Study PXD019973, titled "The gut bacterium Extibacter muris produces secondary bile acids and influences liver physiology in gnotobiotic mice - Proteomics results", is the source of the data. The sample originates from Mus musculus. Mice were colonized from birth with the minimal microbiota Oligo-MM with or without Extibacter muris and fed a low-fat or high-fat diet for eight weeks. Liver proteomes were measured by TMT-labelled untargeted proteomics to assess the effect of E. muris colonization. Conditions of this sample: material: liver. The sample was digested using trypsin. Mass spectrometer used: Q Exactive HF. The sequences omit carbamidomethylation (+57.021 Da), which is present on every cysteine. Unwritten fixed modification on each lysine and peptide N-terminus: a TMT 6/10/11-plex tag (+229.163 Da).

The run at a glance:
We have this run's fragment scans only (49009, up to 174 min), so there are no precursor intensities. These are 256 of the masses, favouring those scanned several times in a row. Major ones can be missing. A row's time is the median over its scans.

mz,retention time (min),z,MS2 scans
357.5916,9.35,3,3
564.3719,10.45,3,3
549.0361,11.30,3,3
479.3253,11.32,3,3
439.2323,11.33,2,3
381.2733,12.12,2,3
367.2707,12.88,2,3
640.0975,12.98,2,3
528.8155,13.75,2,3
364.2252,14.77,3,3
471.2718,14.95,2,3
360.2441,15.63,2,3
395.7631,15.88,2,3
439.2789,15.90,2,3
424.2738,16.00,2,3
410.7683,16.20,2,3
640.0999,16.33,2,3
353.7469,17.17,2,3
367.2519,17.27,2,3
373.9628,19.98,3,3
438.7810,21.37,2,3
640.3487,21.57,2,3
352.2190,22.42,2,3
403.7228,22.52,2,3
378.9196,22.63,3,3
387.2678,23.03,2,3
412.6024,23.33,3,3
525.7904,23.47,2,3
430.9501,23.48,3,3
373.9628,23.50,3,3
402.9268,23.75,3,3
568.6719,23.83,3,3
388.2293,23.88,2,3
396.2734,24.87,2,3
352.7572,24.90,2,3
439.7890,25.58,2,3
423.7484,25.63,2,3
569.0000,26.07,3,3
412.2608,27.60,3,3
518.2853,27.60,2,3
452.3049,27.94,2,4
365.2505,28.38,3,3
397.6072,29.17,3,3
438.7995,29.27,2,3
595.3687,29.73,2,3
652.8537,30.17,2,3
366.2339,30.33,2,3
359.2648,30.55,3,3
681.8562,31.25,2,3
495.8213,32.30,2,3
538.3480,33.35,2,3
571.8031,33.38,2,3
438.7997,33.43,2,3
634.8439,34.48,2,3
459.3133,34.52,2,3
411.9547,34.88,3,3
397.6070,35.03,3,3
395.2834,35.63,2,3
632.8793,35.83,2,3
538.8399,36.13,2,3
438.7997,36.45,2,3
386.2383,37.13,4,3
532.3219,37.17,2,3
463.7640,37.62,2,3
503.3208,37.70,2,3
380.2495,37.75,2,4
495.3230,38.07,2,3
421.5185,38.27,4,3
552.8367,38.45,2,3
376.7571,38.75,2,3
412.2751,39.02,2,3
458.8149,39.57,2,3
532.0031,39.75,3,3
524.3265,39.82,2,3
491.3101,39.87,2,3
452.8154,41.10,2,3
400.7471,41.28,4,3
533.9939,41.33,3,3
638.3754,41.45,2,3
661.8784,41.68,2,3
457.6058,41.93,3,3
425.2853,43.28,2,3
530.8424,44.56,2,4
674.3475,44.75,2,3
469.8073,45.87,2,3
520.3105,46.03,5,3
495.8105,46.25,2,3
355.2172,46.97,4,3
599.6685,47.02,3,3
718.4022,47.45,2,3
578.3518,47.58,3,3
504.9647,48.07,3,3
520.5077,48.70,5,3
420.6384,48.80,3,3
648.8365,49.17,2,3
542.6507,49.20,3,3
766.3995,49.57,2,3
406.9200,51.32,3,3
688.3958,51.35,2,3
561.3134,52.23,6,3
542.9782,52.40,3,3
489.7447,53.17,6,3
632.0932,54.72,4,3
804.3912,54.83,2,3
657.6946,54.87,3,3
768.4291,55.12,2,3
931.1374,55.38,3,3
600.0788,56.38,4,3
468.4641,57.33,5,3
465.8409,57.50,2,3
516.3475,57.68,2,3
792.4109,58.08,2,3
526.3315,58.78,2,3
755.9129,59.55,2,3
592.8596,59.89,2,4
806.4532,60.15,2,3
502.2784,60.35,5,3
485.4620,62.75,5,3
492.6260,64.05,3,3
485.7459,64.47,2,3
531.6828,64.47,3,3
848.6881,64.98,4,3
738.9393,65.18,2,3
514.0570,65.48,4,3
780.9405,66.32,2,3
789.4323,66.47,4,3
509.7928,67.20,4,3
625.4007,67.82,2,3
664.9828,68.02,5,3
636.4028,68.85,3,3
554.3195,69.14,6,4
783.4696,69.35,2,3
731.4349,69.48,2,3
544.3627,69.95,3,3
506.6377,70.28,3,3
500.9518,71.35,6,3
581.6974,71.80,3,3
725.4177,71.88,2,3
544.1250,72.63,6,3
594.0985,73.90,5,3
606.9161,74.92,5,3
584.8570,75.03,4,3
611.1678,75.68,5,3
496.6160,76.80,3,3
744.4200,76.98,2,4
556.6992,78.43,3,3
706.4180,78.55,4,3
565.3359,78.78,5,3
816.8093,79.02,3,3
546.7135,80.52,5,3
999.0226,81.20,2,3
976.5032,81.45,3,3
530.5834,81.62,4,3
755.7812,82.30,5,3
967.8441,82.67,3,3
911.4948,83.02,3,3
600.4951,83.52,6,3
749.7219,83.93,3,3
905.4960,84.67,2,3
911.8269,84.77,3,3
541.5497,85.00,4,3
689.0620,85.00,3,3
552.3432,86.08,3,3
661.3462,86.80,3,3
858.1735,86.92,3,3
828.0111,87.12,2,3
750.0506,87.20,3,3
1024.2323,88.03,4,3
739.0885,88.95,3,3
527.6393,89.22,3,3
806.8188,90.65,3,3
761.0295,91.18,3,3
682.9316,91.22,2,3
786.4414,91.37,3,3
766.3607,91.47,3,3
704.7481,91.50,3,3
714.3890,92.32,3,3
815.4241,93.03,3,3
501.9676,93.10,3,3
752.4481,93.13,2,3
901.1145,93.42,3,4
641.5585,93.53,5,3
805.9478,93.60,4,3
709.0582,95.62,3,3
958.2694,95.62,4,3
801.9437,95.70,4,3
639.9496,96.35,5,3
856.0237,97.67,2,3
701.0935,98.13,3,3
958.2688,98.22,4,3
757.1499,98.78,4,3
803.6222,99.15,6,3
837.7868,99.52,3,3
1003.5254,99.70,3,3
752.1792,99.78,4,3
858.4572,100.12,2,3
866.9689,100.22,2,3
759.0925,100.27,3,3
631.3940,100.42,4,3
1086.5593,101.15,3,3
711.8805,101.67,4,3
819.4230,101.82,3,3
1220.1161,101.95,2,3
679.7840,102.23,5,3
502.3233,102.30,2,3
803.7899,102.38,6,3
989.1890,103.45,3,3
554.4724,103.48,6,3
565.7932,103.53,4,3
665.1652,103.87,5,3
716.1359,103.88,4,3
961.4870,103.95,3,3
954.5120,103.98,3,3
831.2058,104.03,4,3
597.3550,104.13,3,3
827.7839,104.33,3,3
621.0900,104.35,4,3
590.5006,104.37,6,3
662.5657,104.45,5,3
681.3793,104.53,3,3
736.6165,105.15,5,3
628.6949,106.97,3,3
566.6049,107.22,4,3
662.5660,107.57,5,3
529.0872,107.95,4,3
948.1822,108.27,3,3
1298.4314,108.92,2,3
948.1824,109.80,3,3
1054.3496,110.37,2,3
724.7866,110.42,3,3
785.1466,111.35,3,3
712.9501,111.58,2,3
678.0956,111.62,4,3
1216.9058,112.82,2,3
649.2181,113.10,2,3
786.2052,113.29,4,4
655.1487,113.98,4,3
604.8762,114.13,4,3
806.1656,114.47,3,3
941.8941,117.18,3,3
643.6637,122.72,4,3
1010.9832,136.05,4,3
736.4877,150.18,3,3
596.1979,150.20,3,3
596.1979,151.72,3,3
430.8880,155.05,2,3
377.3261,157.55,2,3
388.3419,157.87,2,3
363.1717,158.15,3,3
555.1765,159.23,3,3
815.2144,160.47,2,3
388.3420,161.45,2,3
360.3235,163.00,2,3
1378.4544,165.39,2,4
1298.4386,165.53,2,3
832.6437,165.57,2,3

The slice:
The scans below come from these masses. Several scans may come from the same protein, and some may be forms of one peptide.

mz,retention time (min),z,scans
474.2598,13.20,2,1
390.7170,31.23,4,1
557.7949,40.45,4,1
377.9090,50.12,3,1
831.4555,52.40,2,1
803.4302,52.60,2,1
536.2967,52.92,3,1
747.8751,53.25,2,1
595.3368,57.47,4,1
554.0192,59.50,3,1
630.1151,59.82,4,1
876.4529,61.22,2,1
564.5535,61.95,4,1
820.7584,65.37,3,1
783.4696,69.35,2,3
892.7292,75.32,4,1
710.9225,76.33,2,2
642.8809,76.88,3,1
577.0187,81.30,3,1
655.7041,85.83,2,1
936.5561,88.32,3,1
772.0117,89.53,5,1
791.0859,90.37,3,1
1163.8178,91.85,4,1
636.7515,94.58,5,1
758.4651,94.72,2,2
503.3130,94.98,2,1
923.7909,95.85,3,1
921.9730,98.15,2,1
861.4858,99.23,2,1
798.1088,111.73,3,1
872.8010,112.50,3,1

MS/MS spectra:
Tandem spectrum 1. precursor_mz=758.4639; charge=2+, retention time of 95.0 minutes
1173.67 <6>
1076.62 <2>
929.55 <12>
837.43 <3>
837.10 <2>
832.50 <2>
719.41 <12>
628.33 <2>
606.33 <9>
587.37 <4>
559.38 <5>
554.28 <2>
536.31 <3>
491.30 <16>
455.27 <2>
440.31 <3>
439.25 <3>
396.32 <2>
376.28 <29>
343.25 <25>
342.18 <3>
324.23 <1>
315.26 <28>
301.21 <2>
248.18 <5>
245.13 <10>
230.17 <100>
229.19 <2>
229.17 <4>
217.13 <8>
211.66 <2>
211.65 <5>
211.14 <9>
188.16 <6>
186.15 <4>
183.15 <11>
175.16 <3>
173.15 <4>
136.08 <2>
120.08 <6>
Rank 1: LPFPIIDDK, 0.99
Source protein: Peroxiredoxin-6 (Prdx6, O08709)
Ions assigned: intact tag = 230.17, y1 = 376.28, a1 = 315.26, b1 = 343.25, y2 = 491.30, y6 = 929.55, y4 = 719.41, int. PI-28 = 183.15, int. PF = 245.13, int. PI = 211.14, y3 = 606.33, int. PF-28 = 217.13, immonium F = 120.08, y8 = 1173.67, a3 = 559.38, b3 = 587.37, b2 = 440.31, int. PFP = 342.18, int. PIID = 439.25, int. PIIDD = 554.28, int. PFPI = 455.27, y7 = 1076.62, y5 = 832.50, int. PII = 324.23

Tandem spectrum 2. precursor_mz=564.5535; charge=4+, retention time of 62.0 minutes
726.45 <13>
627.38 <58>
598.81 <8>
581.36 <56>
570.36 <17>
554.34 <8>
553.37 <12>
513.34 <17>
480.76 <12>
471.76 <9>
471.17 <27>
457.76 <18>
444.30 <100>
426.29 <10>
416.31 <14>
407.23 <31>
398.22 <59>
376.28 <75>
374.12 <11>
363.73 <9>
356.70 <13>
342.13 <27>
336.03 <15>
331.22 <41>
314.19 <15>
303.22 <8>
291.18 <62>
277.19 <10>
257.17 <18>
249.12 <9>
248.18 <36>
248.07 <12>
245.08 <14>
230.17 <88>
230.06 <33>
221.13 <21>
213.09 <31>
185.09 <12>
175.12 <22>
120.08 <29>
Rank 1: TIHMTFVPDEEVGGHK, 0.99
Source protein: Aminoacylase-1 (Acy1, Q99JW2)
Ions assigned: b2 = 444.30, intact tag = 230.17, y1 = 376.28, b3^2+ = 291.18, b5-18^2+ = 398.22, y4 = 627.38, b3 = 581.36, b1 = 331.22, b5^2+ = 407.23, int. PD = 213.09, immonium F = 120.08, int. PDE = 342.13, int. PDEE = 471.17, int. TF-28 = 221.13, y2^2+ = 257.17, y3 = 570.36, y2 = 513.34, y4^2+ = 314.19, a2 = 416.31, int. DE = 245.08, y5 = 726.45, b4^2+ = 356.70, int. PD-28 = 185.09, b6^2+ = 480.76, a3 = 553.37, int. DEE = 374.12, b2-18 = 426.29, y5^2+ = 363.73, b6-18^2+ = 471.76, int. TF = 249.12, a1 = 303.22, y9^2+ = 598.81

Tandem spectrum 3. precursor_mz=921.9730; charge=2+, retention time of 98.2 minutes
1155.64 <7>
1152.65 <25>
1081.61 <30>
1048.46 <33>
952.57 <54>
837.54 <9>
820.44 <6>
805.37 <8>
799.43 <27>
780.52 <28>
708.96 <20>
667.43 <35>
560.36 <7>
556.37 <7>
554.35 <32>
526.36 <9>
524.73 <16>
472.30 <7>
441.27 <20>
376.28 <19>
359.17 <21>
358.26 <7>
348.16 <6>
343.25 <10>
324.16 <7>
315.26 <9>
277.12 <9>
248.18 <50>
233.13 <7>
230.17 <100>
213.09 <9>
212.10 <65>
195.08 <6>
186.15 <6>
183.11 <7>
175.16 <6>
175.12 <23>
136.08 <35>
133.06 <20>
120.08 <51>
Rank 1: PGGLLLGDEAPNFEAN, 0.99
Source protein: Peroxiredoxin-6 (Prdx6, O08709)
Ions assigned: intact tag = 230.17, b8 = 952.57, immonium F = 120.08, b5 = 667.43, b4 = 554.35, b9 = 1081.61, b6 = 780.52, b10 = 1152.65, int. PNF = 359.17, b3 = 441.27, y1 = 133.06, a4 = 526.36, b7 = 837.54, int. FEA = 348.16

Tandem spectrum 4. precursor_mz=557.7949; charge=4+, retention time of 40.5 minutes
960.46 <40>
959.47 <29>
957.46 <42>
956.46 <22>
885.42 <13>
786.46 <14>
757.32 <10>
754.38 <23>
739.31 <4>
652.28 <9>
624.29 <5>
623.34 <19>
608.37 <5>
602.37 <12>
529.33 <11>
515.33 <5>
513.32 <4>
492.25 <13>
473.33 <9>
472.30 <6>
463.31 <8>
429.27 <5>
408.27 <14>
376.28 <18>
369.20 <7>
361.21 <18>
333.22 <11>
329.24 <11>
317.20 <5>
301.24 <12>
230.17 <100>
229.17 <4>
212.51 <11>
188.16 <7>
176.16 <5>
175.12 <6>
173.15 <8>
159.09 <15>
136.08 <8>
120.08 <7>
Rank 1: KIDQNWYEGEHHGR with an M+1 precursor, 0.45
Source protein: Sorbin and SH3 domain-containing protein 2 (Sorbs2, Q3UTJ2), if the peptide is right
Ions assigned: intact tag = 230.17, immonium W = 159.09, b3^2+ = 408.27, b5^2+ = 529.33, immonium Y = 136.08, y3 = 369.20, b4^2+ = 472.30, y1 = 175.12

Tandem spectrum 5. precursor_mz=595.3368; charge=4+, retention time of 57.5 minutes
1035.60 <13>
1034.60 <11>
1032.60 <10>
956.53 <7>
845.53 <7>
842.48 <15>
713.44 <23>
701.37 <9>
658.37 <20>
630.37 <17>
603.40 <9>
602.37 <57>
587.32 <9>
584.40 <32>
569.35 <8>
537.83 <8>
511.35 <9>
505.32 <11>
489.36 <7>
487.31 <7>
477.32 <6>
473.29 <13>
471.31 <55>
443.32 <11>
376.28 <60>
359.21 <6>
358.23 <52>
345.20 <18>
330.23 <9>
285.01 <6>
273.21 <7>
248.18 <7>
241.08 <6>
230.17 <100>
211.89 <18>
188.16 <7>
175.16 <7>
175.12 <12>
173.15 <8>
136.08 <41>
Rank 1: QILEENYGQKDPEK, 0.99
Source protein: Farnesyl pyrophosphate synthase (Fdps, Q920E5)
Ions assigned: intact tag = 230.17, y1 = 376.28, y3 = 602.37, b2 = 471.31, b1 = 358.23, immonium Y = 136.08, b3 = 584.40, b4 = 713.44, int. GQKD = 658.37, y7^2+ = 630.37, b5 = 842.48, int. KD = 473.29, a2 = 443.32, y2 = 505.32, a1 = 330.23, y5^2+ = 537.83, b6 = 956.53, y2-18 = 487.31

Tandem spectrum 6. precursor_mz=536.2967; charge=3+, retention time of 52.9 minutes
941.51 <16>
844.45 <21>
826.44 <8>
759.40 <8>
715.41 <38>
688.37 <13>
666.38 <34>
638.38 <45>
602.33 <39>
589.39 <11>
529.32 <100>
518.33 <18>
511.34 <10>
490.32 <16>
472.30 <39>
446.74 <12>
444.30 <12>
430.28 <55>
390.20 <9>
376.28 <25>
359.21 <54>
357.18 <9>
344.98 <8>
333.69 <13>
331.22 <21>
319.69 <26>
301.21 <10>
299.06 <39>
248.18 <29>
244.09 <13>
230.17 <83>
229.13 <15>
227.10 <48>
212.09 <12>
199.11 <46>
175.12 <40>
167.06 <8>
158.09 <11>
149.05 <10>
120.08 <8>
Rank 1: ELGHPEIGDAIAR, 0.99
Source protein: Farnesyl pyrophosphate synthase (Fdps, Q920E5)
Ions assigned: b3 = 529.32, intact tag = 230.17, y4 = 430.28, b1 = 359.21, int. PE = 227.10, int. PE-28 = 199.11, a4 = 638.38, y1 = 175.12, b2 = 472.30, y6 = 602.33, y7 = 715.41, b4 = 666.38, y8 = 844.45, a1 = 331.22, y9 = 941.51, y2-17 = 229.13, b4^2+ = 333.69, int. GDA = 244.09, a2 = 444.30, b6^2+ = 446.74, y1-17 = 158.09, int. IGDA = 357.18, y8-18 = 826.44

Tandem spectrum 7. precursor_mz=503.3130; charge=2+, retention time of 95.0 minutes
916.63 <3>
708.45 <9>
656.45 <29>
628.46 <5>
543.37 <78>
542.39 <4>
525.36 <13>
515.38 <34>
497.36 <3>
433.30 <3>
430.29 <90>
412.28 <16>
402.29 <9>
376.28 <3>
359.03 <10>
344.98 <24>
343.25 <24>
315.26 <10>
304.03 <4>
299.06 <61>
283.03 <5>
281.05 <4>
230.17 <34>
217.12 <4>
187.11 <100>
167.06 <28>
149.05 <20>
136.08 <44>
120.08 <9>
Rank 1: LSILYPA, 0.95
Source protein: Peroxiredoxin-6 (Prdx6, O08709) (or a close relative)
Ions assigned: y2 = 187.11, b2 = 430.29, b3 = 543.37, immonium Y = 136.08, intact tag = 230.17, a3 = 515.38, b4 = 656.45, b1 = 343.25, b2-18 = 412.28, b3-18 = 525.36, a1 = 315.26, a2 = 402.29, a4 = 628.46

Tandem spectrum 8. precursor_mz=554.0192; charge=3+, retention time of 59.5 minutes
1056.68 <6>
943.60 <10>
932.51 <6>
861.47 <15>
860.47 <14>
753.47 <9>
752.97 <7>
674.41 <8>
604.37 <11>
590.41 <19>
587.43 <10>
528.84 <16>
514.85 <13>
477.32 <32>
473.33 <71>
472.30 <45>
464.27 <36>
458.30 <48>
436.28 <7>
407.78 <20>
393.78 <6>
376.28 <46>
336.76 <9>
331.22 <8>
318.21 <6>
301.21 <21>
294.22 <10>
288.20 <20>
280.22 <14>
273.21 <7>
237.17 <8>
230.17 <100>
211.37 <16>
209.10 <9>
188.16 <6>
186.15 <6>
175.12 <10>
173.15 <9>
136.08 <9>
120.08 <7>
Rank 1: KINELMPK, 0.99
Source protein: Mesencephalic astrocyte-derived neurotrophic factor (Manf, Q9CXI5)
Ions assigned: intact tag = 230.17, y2 = 473.33, y1 = 376.28, b4^2+ = 472.30, b3^2+ = 407.78, b5^2+ = 528.84, y3 = 604.37, b4 = 943.60, b1 = 587.43, b1^2+ = 294.22, y2^2+ = 237.17, b5 = 1056.68

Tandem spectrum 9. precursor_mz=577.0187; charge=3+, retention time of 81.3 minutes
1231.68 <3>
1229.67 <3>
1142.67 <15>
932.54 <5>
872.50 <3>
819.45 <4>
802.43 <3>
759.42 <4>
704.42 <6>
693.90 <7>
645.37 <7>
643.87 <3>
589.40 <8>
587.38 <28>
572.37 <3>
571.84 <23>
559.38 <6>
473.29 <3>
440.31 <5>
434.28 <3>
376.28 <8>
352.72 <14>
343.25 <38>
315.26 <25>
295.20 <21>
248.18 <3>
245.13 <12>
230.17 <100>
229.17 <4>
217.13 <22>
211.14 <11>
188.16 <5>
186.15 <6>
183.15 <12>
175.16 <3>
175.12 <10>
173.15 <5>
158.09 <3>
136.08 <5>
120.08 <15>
Compared with scan 1, this peptide measures about 213.12 Da heavier. Shared peaks include that scan's b1, b2 and b3. Shifted by that mass: that scan's y1 to 589.40 (y3 here), y2 to 704.42 (y4 here), y3 to 819.45 (y5 here), y4 to 932.54 (y6 here), y6 to 1142.67 (y8 here).
Rank 1: LPFPIIDDKGR, 0.99
Source protein: Peroxiredoxin-6 (Prdx6, O08709)
Ions assigned: intact tag = 230.17, b1 = 343.25, b3 = 587.38, a1 = 315.26, y8^2+ = 571.84, int. PF-28 = 217.13, y3^2+ = 295.20, y8 = 1142.67, immonium F = 120.08, y4^2+ = 352.72, int. PI-28 = 183.15, int. PF = 245.13, int. PI = 211.14, y1 = 175.12, y3 = 589.40, y10^2+ = 693.90, y9^2+ = 645.37, a3 = 559.38, y4 = 704.42, b2 = 440.31, y6 = 932.54, y5 = 819.45, y3-17 = 572.37, y1-17 = 158.09, int. DK = 473.29, y5-17 = 802.43

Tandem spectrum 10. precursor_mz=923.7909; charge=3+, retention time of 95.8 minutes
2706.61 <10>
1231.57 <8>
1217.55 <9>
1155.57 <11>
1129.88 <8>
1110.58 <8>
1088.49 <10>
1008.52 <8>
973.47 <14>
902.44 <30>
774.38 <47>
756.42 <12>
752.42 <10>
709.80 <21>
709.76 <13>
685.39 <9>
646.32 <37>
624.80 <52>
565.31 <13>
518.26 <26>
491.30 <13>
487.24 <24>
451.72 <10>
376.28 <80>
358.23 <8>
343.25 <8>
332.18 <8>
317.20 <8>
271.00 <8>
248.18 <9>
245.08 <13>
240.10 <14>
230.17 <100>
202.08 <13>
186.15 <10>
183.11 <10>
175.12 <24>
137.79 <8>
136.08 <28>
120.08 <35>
Rank 1: QCQQQADEVTEIMLNNFDK, 0.99
Source protein: Vesicle-associated membrane protein 5 (Vamp5, Q9Z2P8)
Ions assigned: intact tag = 230.17, y1 = 376.28, b4 = 774.38, b3 = 646.32, immonium F = 120.08, b5 = 902.44, b2 = 518.26, b6 = 973.47, y2 = 491.30, int. DE = 245.08, y4 = 752.42, b7 = 1088.49, b8 = 1217.55, b1 = 358.23, y7 = 1110.58

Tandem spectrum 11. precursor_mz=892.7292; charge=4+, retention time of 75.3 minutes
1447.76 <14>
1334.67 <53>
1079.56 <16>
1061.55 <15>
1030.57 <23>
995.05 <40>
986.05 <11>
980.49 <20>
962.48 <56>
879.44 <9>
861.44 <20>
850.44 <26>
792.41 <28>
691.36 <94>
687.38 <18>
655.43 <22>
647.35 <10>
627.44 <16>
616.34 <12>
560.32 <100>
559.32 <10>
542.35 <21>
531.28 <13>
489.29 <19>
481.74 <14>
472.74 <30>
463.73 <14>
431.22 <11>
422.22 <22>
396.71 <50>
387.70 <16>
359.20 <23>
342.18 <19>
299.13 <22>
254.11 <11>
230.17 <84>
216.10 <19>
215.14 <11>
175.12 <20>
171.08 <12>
Rank 1: STAAMTSTVLTNTAPSKLPSNSVYAGTVPSR, 0.99
Source protein: Mitochondrial antiviral-signaling protein (Mavs, Q8VCF0)
Ions assigned: b4 = 560.32, b5 = 691.36, intact tag = 230.17, b8-18 = 962.48, y13 = 1334.67, y17^2+ = 995.05, b6 = 792.41, y8 = 850.44, y18^2+ = 1030.57, y3 = 359.20, int. PSKL = 655.43, int. PSN = 299.13, int. PSK = 542.35, b7-18 = 861.44, y1 = 175.12, b8 = 980.49, y3-17 = 342.18, int. TN = 216.10, b3 = 489.29, y7 = 687.38, b9 = 1079.56, b9-18 = 1061.55, y14 = 1447.76, y6 = 616.34, int. LT = 215.14, y17-18^2+ = 986.05, y5 = 559.32, b7 = 879.44

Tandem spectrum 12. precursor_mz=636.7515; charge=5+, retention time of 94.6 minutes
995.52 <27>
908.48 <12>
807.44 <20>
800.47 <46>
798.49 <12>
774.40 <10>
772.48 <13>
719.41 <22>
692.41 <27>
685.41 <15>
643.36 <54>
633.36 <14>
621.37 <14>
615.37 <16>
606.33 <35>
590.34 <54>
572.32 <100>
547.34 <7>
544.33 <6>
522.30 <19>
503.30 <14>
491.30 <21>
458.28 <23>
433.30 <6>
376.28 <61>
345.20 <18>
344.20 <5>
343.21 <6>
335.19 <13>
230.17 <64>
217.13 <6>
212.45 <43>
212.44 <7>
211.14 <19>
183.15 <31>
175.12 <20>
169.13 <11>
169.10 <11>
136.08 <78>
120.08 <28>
Rank 1: DINAYN[Deamidated]GETPTEKLPFPIIDDK with an M+1 precursor, 0.45; alternatively DINAYNGETPTEKLPFPIIDDK with an M+2 precursor, 0.45
The extra dalton could be deamidation or an isotope peak.
Source protein: Peroxiredoxin-6 (Prdx6, O08709)
Ions assigned, assuming the first: b3 = 572.32, immonium Y = 136.08, intact tag = 230.17, y1 = 376.28, b4 = 643.36, y3 = 606.33, int. LP-28 = 183.15, immonium F = 120.08, b2 = 458.28, y4 = 719.41, y2 = 491.30, int. LP = 211.14, b1 = 345.20, a4 = 615.37, int. PTEK = 685.41, int. PTEKL = 798.49, a3 = 544.33

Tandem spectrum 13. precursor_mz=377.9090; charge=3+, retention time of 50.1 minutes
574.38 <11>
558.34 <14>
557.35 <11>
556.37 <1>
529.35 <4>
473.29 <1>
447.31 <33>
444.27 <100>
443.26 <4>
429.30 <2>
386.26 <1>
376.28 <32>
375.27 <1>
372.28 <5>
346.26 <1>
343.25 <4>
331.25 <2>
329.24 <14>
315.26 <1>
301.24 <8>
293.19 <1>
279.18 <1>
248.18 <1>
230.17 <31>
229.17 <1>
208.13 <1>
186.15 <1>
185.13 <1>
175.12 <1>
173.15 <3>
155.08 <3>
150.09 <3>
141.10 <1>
Rank 1: DVLGAAK, 0.50
Source protein: Probable ATP-dependent RNA helicase DDX10 (Ddx10, Q80Y44), if the peptide is right
Ions assigned: b2 = 444.27, y2 = 447.31, y1 = 376.28, intact tag = 230.17, y4-17 = 558.34, b3 = 557.35, a3 = 529.35, y2-18 = 429.30

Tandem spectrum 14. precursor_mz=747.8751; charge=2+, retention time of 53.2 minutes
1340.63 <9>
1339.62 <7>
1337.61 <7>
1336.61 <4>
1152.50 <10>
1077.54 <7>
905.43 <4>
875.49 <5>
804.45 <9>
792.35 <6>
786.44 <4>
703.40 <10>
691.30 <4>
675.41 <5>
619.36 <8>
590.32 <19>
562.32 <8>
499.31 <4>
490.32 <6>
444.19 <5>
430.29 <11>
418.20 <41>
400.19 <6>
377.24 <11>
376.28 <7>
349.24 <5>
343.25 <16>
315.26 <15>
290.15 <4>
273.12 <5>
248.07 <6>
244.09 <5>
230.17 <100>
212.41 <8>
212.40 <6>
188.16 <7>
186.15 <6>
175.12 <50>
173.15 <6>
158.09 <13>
Rank 1: LSCLTASDQDR, 0.99
Source protein: Mitochondrial antiviral-signaling protein (Mavs, Q8VCF0)
Ions assigned: intact tag = 230.17, y1 = 175.12, y3 = 418.20, b3 = 590.32, b1 = 343.25, a1 = 315.26, y1-17 = 158.09, b2 = 430.29, b4 = 703.40, y10 = 1152.50, b5 = 804.45, a3 = 562.32, b8 = 1077.54, int. SC = 248.07, y7 = 792.35, y3-18 = 400.19, b6 = 875.49, int. DQ = 244.09, a4 = 675.41, y2-17 = 273.12, b5-18 = 786.44, y2 = 290.15, y6 = 691.30, y8 = 905.43

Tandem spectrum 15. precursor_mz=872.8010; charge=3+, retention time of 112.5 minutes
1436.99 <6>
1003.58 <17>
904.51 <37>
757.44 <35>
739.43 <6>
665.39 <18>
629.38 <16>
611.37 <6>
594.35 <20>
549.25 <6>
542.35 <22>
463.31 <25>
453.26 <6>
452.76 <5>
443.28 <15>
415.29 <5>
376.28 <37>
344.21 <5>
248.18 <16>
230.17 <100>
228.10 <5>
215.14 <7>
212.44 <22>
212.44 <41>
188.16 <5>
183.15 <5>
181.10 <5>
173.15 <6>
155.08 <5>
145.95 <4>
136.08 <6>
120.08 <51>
Rank 1: NVVSQFVSSMSASADVLAMSK, 0.99
Source protein: Cytochrome b-c1 complex subunit Rieske, mitochondrial (Uqcrfs1, Q9CR68)
Ions assigned: intact tag = 230.17, immonium F = 120.08, b6 = 904.51, y1 = 376.28, b5 = 757.44, y2 = 463.31, b3 = 542.35, y3 = 594.35, y4 = 665.39, b7 = 1003.58, b4 = 629.38, b2 = 443.28, b4-18 = 611.37, b5-18 = 739.43, b1 = 344.21, a2 = 415.29

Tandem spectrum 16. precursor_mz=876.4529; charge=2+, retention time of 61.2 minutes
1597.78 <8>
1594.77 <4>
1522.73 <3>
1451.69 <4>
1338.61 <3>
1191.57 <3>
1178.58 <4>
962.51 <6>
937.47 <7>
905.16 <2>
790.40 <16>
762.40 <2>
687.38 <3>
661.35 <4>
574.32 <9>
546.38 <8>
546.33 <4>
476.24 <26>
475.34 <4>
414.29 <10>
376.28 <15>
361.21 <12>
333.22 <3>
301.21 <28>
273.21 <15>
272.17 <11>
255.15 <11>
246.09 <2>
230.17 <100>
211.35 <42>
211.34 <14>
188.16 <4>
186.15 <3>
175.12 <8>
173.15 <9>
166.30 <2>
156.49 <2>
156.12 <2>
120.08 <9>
Rank 1: ALCSEFQGSVATPR, 0.99
Source protein: Mannose-binding protein C (Mbl2, P41317)
Ions assigned: intact tag = 230.17, b1 = 301.21, b5 = 790.40, a1 = 273.21, y2-17 = 255.15, y2 = 272.17, b2 = 414.29, immonium F = 120.08, b3 = 574.32, y1 = 175.12, b6 = 937.47, y9 = 962.51, a3 = 546.33, y13 = 1451.69, y11 = 1178.58, b4 = 661.35, y7 = 687.38, y12 = 1338.61, b9-18 = 1191.57, a5 = 762.40

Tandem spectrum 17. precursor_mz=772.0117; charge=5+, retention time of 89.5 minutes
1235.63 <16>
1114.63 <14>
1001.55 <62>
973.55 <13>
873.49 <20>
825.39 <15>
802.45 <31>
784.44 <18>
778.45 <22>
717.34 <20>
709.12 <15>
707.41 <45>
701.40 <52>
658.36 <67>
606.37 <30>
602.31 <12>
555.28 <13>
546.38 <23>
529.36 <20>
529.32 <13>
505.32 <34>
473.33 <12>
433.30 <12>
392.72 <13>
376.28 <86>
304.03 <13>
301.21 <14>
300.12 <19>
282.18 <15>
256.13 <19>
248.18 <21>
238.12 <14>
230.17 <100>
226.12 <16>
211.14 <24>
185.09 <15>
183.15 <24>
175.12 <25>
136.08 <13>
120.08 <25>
Rank 1: VSLGDTAQIPSALQGPQATPLAASDPSDSAATTEK with an M+2 precursor, 0.90
Source protein: Partner of Y14 and mago (Pym1, Q8CHP5)
Ions assigned: intact tag = 230.17, y1 = 376.28, b8 = 1001.55, b5 = 701.40, y4 = 707.41, y2 = 505.32, b6 = 802.45, y3 = 606.37, int. IP = 211.14, int. IP-28 = 183.15, y5 = 778.45, b7 = 873.49, b3 = 529.36, int. PSA = 256.13, int. SDP = 300.12, b6-18 = 784.44, int. PQ = 226.12, y10 = 1235.63, int. PLA = 282.18, int. PS = 185.09, b9 = 1114.63, int. PSA-18 = 238.12, int. PLAASD = 555.28, a8 = 973.55

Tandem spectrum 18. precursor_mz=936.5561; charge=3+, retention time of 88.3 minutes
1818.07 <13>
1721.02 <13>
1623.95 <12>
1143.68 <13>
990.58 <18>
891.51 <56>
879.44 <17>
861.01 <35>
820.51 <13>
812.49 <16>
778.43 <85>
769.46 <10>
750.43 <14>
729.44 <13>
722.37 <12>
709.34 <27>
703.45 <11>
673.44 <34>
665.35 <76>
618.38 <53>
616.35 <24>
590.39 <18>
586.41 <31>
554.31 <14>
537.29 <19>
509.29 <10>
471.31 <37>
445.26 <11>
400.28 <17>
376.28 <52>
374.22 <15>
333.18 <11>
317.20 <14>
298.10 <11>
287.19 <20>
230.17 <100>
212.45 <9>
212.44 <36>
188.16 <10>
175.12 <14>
Rank 1: GSYQLLVPPPEALSKPLSVPTR, 0.99
Source protein: Alanine--glyoxylate aminotransferase (Agxt, O35423)
Ions assigned: intact tag = 230.17, b5 = 778.43, b4 = 665.35, b6 = 891.51, y14^2+ = 861.01, b1 = 287.19, b3 = 537.29, b7 = 990.58, y13^2+ = 812.49, b2 = 374.22, y1 = 175.12, a5 = 750.43, y14 = 1721.02, y15 = 1818.07, y13 = 1623.95, a3 = 509.29, y7 = 769.46

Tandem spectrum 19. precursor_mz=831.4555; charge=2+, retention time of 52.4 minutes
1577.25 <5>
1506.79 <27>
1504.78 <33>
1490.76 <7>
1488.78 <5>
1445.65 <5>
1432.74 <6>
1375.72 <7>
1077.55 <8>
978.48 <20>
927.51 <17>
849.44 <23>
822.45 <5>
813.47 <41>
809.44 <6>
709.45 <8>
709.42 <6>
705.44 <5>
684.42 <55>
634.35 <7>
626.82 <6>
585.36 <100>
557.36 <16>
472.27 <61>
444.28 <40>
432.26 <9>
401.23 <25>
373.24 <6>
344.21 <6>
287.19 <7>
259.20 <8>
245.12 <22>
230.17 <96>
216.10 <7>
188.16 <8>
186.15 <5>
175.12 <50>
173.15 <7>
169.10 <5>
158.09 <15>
Rank 1: GGGALVENTTTGLSR, 0.99
Source protein: N-acetyltaurine hydrolase (Pter, Q60866)
Ions assigned: b5 = 585.36, intact tag = 230.17, b4 = 472.27, b6 = 684.42, y1 = 175.12, b7 = 813.47, a4 = 444.28, b3 = 401.23, y8 = 849.44, y2-17 = 245.12, y9 = 978.48, b8 = 927.51, a5 = 557.36, y1-17 = 158.09, y4 = 432.26, a1 = 259.20, y10 = 1077.55, y6 = 634.35, b1 = 287.19, int. NT = 216.10, y14 = 1375.72, b2 = 344.21, a3 = 373.24, precursor-18^2+ = 822.45

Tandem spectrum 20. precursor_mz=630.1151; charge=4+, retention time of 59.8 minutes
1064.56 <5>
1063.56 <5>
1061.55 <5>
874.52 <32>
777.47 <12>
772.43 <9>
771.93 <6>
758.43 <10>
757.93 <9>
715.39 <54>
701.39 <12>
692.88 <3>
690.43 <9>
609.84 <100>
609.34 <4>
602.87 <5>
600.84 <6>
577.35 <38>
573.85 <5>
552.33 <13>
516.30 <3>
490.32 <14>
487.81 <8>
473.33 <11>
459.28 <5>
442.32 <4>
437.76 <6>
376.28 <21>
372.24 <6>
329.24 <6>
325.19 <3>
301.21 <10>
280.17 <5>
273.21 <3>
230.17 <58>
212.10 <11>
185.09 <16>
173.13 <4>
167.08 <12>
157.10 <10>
Rank 1: unidentified

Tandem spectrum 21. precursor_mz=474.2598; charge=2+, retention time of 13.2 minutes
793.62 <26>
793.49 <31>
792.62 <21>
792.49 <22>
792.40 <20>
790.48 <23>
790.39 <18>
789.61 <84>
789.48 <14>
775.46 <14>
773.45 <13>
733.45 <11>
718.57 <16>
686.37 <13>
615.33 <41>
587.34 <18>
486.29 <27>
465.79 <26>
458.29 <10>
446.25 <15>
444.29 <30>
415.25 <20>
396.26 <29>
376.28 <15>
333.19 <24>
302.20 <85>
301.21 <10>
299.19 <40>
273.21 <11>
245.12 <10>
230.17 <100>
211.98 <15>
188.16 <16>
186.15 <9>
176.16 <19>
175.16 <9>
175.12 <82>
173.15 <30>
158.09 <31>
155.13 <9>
Rank 1: ANAEASR, 0.99
Source protein: Polyglutamine-binding protein 1 (Pqbp1, Q91VJ5)
Ions assigned: intact tag = 230.17, y1 = 175.12, b4 = 615.33, y1-17 = 158.09, b3 = 486.29, y3 = 333.19, b2 = 415.25, a4 = 587.34, b5 = 686.37, a1 = 273.21, a3 = 458.29, b1 = 301.21, y2-17 = 245.12

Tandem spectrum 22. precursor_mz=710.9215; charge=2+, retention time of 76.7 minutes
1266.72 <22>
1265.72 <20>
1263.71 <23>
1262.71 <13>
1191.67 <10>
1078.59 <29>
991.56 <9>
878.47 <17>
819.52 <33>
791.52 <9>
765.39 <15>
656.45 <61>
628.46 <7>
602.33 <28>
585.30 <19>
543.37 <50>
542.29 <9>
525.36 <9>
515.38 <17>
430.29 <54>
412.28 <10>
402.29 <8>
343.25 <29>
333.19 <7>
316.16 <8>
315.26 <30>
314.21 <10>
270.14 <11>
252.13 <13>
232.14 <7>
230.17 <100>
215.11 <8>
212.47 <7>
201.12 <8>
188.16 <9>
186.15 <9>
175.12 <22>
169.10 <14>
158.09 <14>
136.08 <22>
Relative to scan 7, the neutral mass is about 415.22 Da heavier. Recurring here: that scan's b1, b2, b3 and b4. Moved by the same mass: that scan's y2 to 602.33 (y6 here).
Rank 1: LSILYPATTGR, 0.99
Source protein: Peroxiredoxin-6 (Prdx6, O08709)
Ions assigned: intact tag = 230.17, b4 = 656.45, b2 = 430.29, b3 = 543.37, b5 = 819.52, a1 = 315.26, b1 = 343.25, y10 = 1078.59, y6 = 602.33, immonium Y = 136.08, y1 = 175.12, y6-17 = 585.30, a3 = 515.38, y8 = 878.47, y7 = 765.39, y1-17 = 158.09, int. PA = 169.10, int. PAT-18 = 252.13, int. PAT = 270.14, int. SIL = 314.21, b2-18 = 412.28, y9 = 991.56, b3-18 = 525.36, a5 = 791.52, int. SI = 201.12, y2-17 = 215.11, y3-17 = 316.16, a2 = 402.29, y2 = 232.14, a4 = 628.46, y3 = 333.19

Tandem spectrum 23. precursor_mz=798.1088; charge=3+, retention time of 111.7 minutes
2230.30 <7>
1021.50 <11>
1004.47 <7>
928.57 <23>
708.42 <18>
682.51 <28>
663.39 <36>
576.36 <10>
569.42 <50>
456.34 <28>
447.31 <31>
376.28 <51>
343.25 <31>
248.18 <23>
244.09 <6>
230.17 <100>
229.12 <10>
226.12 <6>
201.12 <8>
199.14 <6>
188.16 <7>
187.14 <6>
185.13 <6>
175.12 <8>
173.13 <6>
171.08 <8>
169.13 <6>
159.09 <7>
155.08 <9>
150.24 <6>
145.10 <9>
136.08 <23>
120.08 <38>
Rank 1: ILLLDMATSALDNESEAK, 0.99
Source protein: Bile salt export pump (Abcb11, Q9QY30)
Ions assigned: intact tag = 230.17, y1 = 376.28, b3 = 569.42, y4 = 663.39, y2 = 447.31, b1 = 343.25, b2 = 456.34, b4 = 682.51, b6 = 928.57, y7 = 1021.50, y3 = 576.36, int. LD = 229.12, int. LD-28 = 201.12, y7-17 = 1004.47, int. AL = 185.13, int. NE = 244.09

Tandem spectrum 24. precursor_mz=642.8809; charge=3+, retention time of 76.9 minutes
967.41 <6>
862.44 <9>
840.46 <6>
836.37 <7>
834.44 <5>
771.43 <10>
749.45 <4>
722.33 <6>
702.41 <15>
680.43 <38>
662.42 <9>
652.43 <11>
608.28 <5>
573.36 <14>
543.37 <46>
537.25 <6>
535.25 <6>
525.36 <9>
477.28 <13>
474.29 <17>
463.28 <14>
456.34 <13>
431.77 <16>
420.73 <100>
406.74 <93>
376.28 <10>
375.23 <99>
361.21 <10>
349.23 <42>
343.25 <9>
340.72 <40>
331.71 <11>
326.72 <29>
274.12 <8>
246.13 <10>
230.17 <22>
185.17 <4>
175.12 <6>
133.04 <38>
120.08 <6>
Rank 1: no reliable match
A peptide near this m/z would explain some peaks: MIVECVMNNATCTR/3 at m/z 643.31, with y1 = 175.12, b2 = 474.29, y4 = 537.25, b3 = 573.36, y5 = 608.28, b4 = 702.41, y6 = 722.33, y7 = 836.37, b5 = 862.44, y8 = 967.41

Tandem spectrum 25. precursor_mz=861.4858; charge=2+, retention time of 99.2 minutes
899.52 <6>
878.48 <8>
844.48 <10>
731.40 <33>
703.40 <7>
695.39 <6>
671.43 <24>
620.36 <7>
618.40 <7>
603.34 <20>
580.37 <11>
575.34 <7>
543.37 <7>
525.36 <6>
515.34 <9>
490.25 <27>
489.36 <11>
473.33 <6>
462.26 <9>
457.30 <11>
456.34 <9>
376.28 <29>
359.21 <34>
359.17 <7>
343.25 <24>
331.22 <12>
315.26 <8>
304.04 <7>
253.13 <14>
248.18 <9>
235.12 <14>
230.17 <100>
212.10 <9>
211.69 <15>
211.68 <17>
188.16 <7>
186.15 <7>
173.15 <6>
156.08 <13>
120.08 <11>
Rank 1: EMLQIMEEIK, 0.99
Source protein: Alanine--glyoxylate aminotransferase (Agxt, O35423)
Ions assigned: intact tag = 230.17, b1 = 359.21, b4 = 731.40, y1 = 376.28, b2 = 490.25, b3 = 603.34, a1 = 331.22, y2 = 489.36, b5 = 844.48, a2 = 462.26, y5 = 878.48, y3 = 618.40, a4 = 703.40, a3 = 575.34

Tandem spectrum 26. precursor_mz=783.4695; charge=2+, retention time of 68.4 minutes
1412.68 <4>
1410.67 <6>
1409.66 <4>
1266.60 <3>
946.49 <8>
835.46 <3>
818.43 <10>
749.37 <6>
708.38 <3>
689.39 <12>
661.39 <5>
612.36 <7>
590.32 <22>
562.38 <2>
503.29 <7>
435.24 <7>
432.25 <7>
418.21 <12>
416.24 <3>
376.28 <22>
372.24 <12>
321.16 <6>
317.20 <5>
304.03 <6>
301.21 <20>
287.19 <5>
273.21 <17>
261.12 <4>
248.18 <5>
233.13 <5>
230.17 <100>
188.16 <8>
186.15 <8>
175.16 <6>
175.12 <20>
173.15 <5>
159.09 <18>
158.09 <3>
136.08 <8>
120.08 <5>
Rank 1: AAMSVTLTSVK, 0.99
Source protein: Sorbin and SH3 domain-containing protein 2 (Sorbs2, Q3UTJ2)
Ions assigned: intact tag = 230.17, y1 = 376.28, b4 = 590.32, b1 = 301.21, a1 = 273.21, b5 = 689.39, b2 = 372.24, b3 = 503.29, a5 = 661.39, y3 = 562.38

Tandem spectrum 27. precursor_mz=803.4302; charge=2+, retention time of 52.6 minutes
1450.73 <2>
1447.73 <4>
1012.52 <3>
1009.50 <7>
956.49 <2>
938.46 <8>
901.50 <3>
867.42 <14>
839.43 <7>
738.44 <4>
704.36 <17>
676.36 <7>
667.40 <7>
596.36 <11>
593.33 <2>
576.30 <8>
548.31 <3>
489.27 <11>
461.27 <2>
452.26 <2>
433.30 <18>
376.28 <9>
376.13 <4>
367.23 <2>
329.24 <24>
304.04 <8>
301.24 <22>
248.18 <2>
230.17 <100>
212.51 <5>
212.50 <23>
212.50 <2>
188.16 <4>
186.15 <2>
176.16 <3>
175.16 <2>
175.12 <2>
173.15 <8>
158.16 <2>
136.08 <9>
Rank 1: no reliable match

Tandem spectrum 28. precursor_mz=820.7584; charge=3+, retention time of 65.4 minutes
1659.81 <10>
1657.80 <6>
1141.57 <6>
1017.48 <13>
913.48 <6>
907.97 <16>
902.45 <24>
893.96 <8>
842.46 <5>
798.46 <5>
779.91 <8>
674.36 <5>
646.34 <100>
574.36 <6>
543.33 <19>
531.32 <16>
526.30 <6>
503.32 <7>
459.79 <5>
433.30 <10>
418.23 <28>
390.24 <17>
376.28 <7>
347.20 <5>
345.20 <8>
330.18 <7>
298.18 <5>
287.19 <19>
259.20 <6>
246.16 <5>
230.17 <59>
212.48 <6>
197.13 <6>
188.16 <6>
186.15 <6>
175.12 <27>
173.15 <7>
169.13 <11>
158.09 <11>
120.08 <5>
Rank 1: GMLDPVEKDDNNMPVTAR, 0.99
Source protein: Peroxiredoxin-6 (Prdx6, O08709)
Ions assigned: b4 = 646.34, intact tag = 230.17, b2 = 418.23, y1 = 175.12, y8 = 902.45, y5 = 543.33, b1 = 287.19, a2 = 390.24, y14^2+ = 907.97, b3 = 531.32, y9 = 1017.48, int. PV-28 = 169.13, y1-17 = 158.09, b10^2+ = 779.91, b12^2+ = 893.96, a3 = 503.32, y3-17 = 330.18, int. PVEKDD = 913.48, int. PV = 197.13, a1 = 259.20, y5-17 = 526.30, y2 = 246.16, int. PVT = 298.18, b6 = 842.46, y3 = 347.20, int. PVEKD = 798.46, y6 = 674.36

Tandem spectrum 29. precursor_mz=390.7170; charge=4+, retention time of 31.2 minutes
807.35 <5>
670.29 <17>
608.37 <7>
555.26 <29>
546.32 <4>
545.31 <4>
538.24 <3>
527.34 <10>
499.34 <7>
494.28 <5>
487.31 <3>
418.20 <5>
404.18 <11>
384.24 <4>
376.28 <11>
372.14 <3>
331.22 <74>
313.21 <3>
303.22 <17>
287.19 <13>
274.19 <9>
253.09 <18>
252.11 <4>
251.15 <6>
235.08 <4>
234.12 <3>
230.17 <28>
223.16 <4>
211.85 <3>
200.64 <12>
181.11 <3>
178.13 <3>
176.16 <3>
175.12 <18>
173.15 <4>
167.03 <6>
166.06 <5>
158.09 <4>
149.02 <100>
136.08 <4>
Rank 1: TPVLLHDHNER, 0.99
Source protein: Aminoacylase-1 (Acy1, Q99JW2)
Ions assigned: b1 = 331.22, y4 = 555.26, intact tag = 230.17, int. HD = 253.09, y1 = 175.12, y5 = 670.29, a1 = 303.22, y6^2+ = 404.18, b3 = 527.34, a3 = 499.34, int. LH = 251.15, y3 = 418.20, y6 = 807.35, int. HN = 252.11, y1-17 = 158.09, int. LH-28 = 223.16, y4-17 = 538.24

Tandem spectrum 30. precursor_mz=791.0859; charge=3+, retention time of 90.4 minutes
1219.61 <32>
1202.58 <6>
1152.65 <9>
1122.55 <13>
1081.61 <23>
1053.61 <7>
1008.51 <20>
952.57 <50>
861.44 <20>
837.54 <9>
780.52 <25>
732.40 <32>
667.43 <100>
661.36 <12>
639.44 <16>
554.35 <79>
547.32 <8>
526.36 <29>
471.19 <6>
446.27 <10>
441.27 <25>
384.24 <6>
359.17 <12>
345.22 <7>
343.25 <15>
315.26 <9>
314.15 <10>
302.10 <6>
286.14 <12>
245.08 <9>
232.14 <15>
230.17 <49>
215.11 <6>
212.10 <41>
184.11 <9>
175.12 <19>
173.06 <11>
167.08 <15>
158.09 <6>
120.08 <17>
Against scan 3, this peptide measures about 528.30 Da heavier. Recurring here: that scan's b3, b4, b5, b6, b7, b8, b9 and b10. Shifted by that mass: scan 3's y1 to 661.36 (y6 here).
Rank 1: PGGLLLGDEAPNFEANTTIGR, 0.99
Source protein: Peroxiredoxin-6 (Prdx6, O08709)
Ions assigned: b5 = 667.43, b4 = 554.35, b8 = 952.57, intact tag = 230.17, int. PN = 212.10, y11 = 1219.61, y7 = 732.40, a4 = 526.36, b3 = 441.27, b6 = 780.52, b9 = 1081.61, y8 = 861.44, y9 = 1008.51, y1 = 175.12, immonium F = 120.08, a5 = 639.44, y2 = 232.14, y10 = 1122.55, y6 = 661.36, int. LGD = 286.14, int. PNF = 359.17, int. GD = 173.06, y4 = 446.27, b10 = 1152.65, int. PN-28 = 184.11, b7 = 837.54, int. DE = 245.08, y5 = 547.32, a9 = 1053.61, y3 = 345.22, y2-17 = 215.11, int. GDE = 302.10, y1-17 = 158.09, b2 = 384.24, y11-17 = 1202.58

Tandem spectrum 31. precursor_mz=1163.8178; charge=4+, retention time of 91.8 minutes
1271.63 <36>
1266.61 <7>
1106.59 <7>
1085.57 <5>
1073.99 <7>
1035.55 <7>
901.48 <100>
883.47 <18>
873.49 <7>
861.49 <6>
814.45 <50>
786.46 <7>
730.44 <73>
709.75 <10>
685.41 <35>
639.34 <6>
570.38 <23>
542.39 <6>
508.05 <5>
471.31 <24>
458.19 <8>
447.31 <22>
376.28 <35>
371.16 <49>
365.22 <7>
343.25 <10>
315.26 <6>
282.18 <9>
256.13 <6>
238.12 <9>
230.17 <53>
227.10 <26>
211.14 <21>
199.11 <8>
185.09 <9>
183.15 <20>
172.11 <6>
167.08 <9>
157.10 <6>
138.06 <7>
Rank 1: IQVDESPSADLLGSPEPLATQQPQEEEEHCASSMPWAK with an M+2 precursor, 0.85
Source protein: Mitochondrial antiviral-signaling protein (Mavs, Q8VCF0)
Ions assigned: b6 = 901.48, y4 = 730.44, intact tag = 230.17, b5 = 814.45, int. PSAD = 371.16, b10 = 1271.63, y1 = 376.28, b4 = 685.41, int. PE = 227.10, b2 = 471.31, b3 = 570.38, y2 = 447.31, int. PL = 211.14, int. PL-28 = 183.15, b6-18 = 883.47, b1 = 343.25, int. PSA-18 = 238.12, int. SP-18 = 167.08, int. PLA = 282.18, int. SP = 185.09, int. PE-28 = 199.11, y7 = 1035.55, y8 = 1106.59, a6 = 873.49, a5 = 786.46, y9 = 1266.61, a3 = 542.39, int. PSA = 256.13, int. SP-28 = 157.10, y5 = 861.49, int. PLATQQ = 639.34, a1 = 315.26, b8 = 1085.57

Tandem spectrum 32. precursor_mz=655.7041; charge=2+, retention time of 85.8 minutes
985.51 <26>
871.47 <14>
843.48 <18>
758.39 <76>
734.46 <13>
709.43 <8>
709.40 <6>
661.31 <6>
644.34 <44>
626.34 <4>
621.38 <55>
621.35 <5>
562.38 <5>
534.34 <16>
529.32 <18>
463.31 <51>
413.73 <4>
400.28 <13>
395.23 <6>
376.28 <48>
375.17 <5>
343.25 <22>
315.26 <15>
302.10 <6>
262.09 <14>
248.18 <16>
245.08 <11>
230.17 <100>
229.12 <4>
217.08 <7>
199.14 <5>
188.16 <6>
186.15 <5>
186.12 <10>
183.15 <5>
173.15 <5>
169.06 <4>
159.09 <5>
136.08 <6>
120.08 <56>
Rank 1: unidentified

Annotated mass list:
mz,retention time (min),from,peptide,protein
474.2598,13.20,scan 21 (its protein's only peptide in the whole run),ANAEASR,Pqbp1 (rests on one peptide)
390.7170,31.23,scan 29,TPVLLHDHNER,Acy1
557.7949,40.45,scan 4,KIDQNWYEGEHHGR with an M+1 precursor (only a guess),"Sorbs2, if the peptide is right"
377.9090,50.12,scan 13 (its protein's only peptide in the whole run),DVLGAAK (only a guess),"Ddx10, if the peptide is right (rests on one peptide)"
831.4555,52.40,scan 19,GGGALVENTTTGLSR,Pter
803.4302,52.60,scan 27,unassigned,-
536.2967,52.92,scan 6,ELGHPEIGDAIAR,Fdps
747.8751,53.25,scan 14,LSCLTASDQDR,Mavs
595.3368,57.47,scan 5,QILEENYGQKDPEK,Fdps
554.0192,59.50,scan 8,KINELMPK,Manf
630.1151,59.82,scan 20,unassigned,-
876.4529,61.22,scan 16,ALCSEFQGSVATPR,Mbl2
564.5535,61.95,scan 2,TIHMTFVPDEEVGGHK,Acy1
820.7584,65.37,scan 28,GMLDPVEKDDNNMPVTAR,Prdx6
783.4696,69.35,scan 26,AAMSVTLTSVK,Sorbs2
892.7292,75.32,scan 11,STAAMTSTVLTNTAPSKLPSNSVYAGTVPSR,Mavs
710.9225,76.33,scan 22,LSILYPATTGR,Prdx6
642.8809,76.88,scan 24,unassigned,-
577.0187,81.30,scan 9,LPFPIIDDKGR,Prdx6
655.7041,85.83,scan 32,unassigned,-
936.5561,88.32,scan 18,GSYQLLVPPPEALSKPLSVPTR,Agxt
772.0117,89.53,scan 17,VSLGDTAQIPSALQGPQATPLAASDPSDSAATTEK with an M+2 precursor,Pym1
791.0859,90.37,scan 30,PGGLLLGDEAPNFEANTTIGR,Prdx6
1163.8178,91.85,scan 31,IQVDESPSADLLGSPEPLATQQPQEEEEHCASSMPWAK with an M+2 precursor,Mavs
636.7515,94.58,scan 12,DINAYN[Deamidated]GETPTEKLPFPIIDDK with an M+1 precursor (uncertain),Prdx6
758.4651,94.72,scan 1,LPFPIIDDK,Prdx6
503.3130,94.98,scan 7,LSILYPA,Prdx6 (or a close relative)
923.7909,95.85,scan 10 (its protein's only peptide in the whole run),QCQQQADEVTEIMLNNFDK,Vamp5 (rests on one peptide)
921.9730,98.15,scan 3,PGGLLLGDEAPNFEAN,Prdx6
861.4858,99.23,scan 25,EMLQIMEEIK,Agxt
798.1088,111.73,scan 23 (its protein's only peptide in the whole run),ILLLDMATSALDNESEAK,Abcb11 (rests on one peptide)
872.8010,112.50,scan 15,NVVSQFVSSMSASADVLAMSK,Uqcrfs1

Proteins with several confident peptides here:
- Scans 1, 3, 7, 9, 12, 22, 28 and 30: 8 peptides of Peroxiredoxin-6 (Prdx6, O08709). These scans cover residues 2-22, 85-108, 115-132 and 145-155 of its 224 residues. 1 of the peptides could also come from a close relative.
- Scans 2 and 29: 2 peptides of Aminoacylase-1 (Acy1, Q99JW2). These scans cover residues 138-153 and 368-378 of its 408 residues.
- Scans 5 and 6: 2 peptides of Farnesyl pyrophosphate synthase (Fdps, Q920E5). These scans cover residues 32-44 and 284-297 of its 353 residues.
- Scans 11, 14 and 31: 3 peptides of Mitochondrial antiviral-signaling protein (Mavs, Q8VCF0). These scans cover residues 31-41, 309-339 and 441-478 of its 503 residues.
- Scans 18 and 25: 2 peptides of Alanine--glyoxylate aminotransferase (Agxt, O35423). These scans cover residues 24-45 and 74-83 of its 414 residues.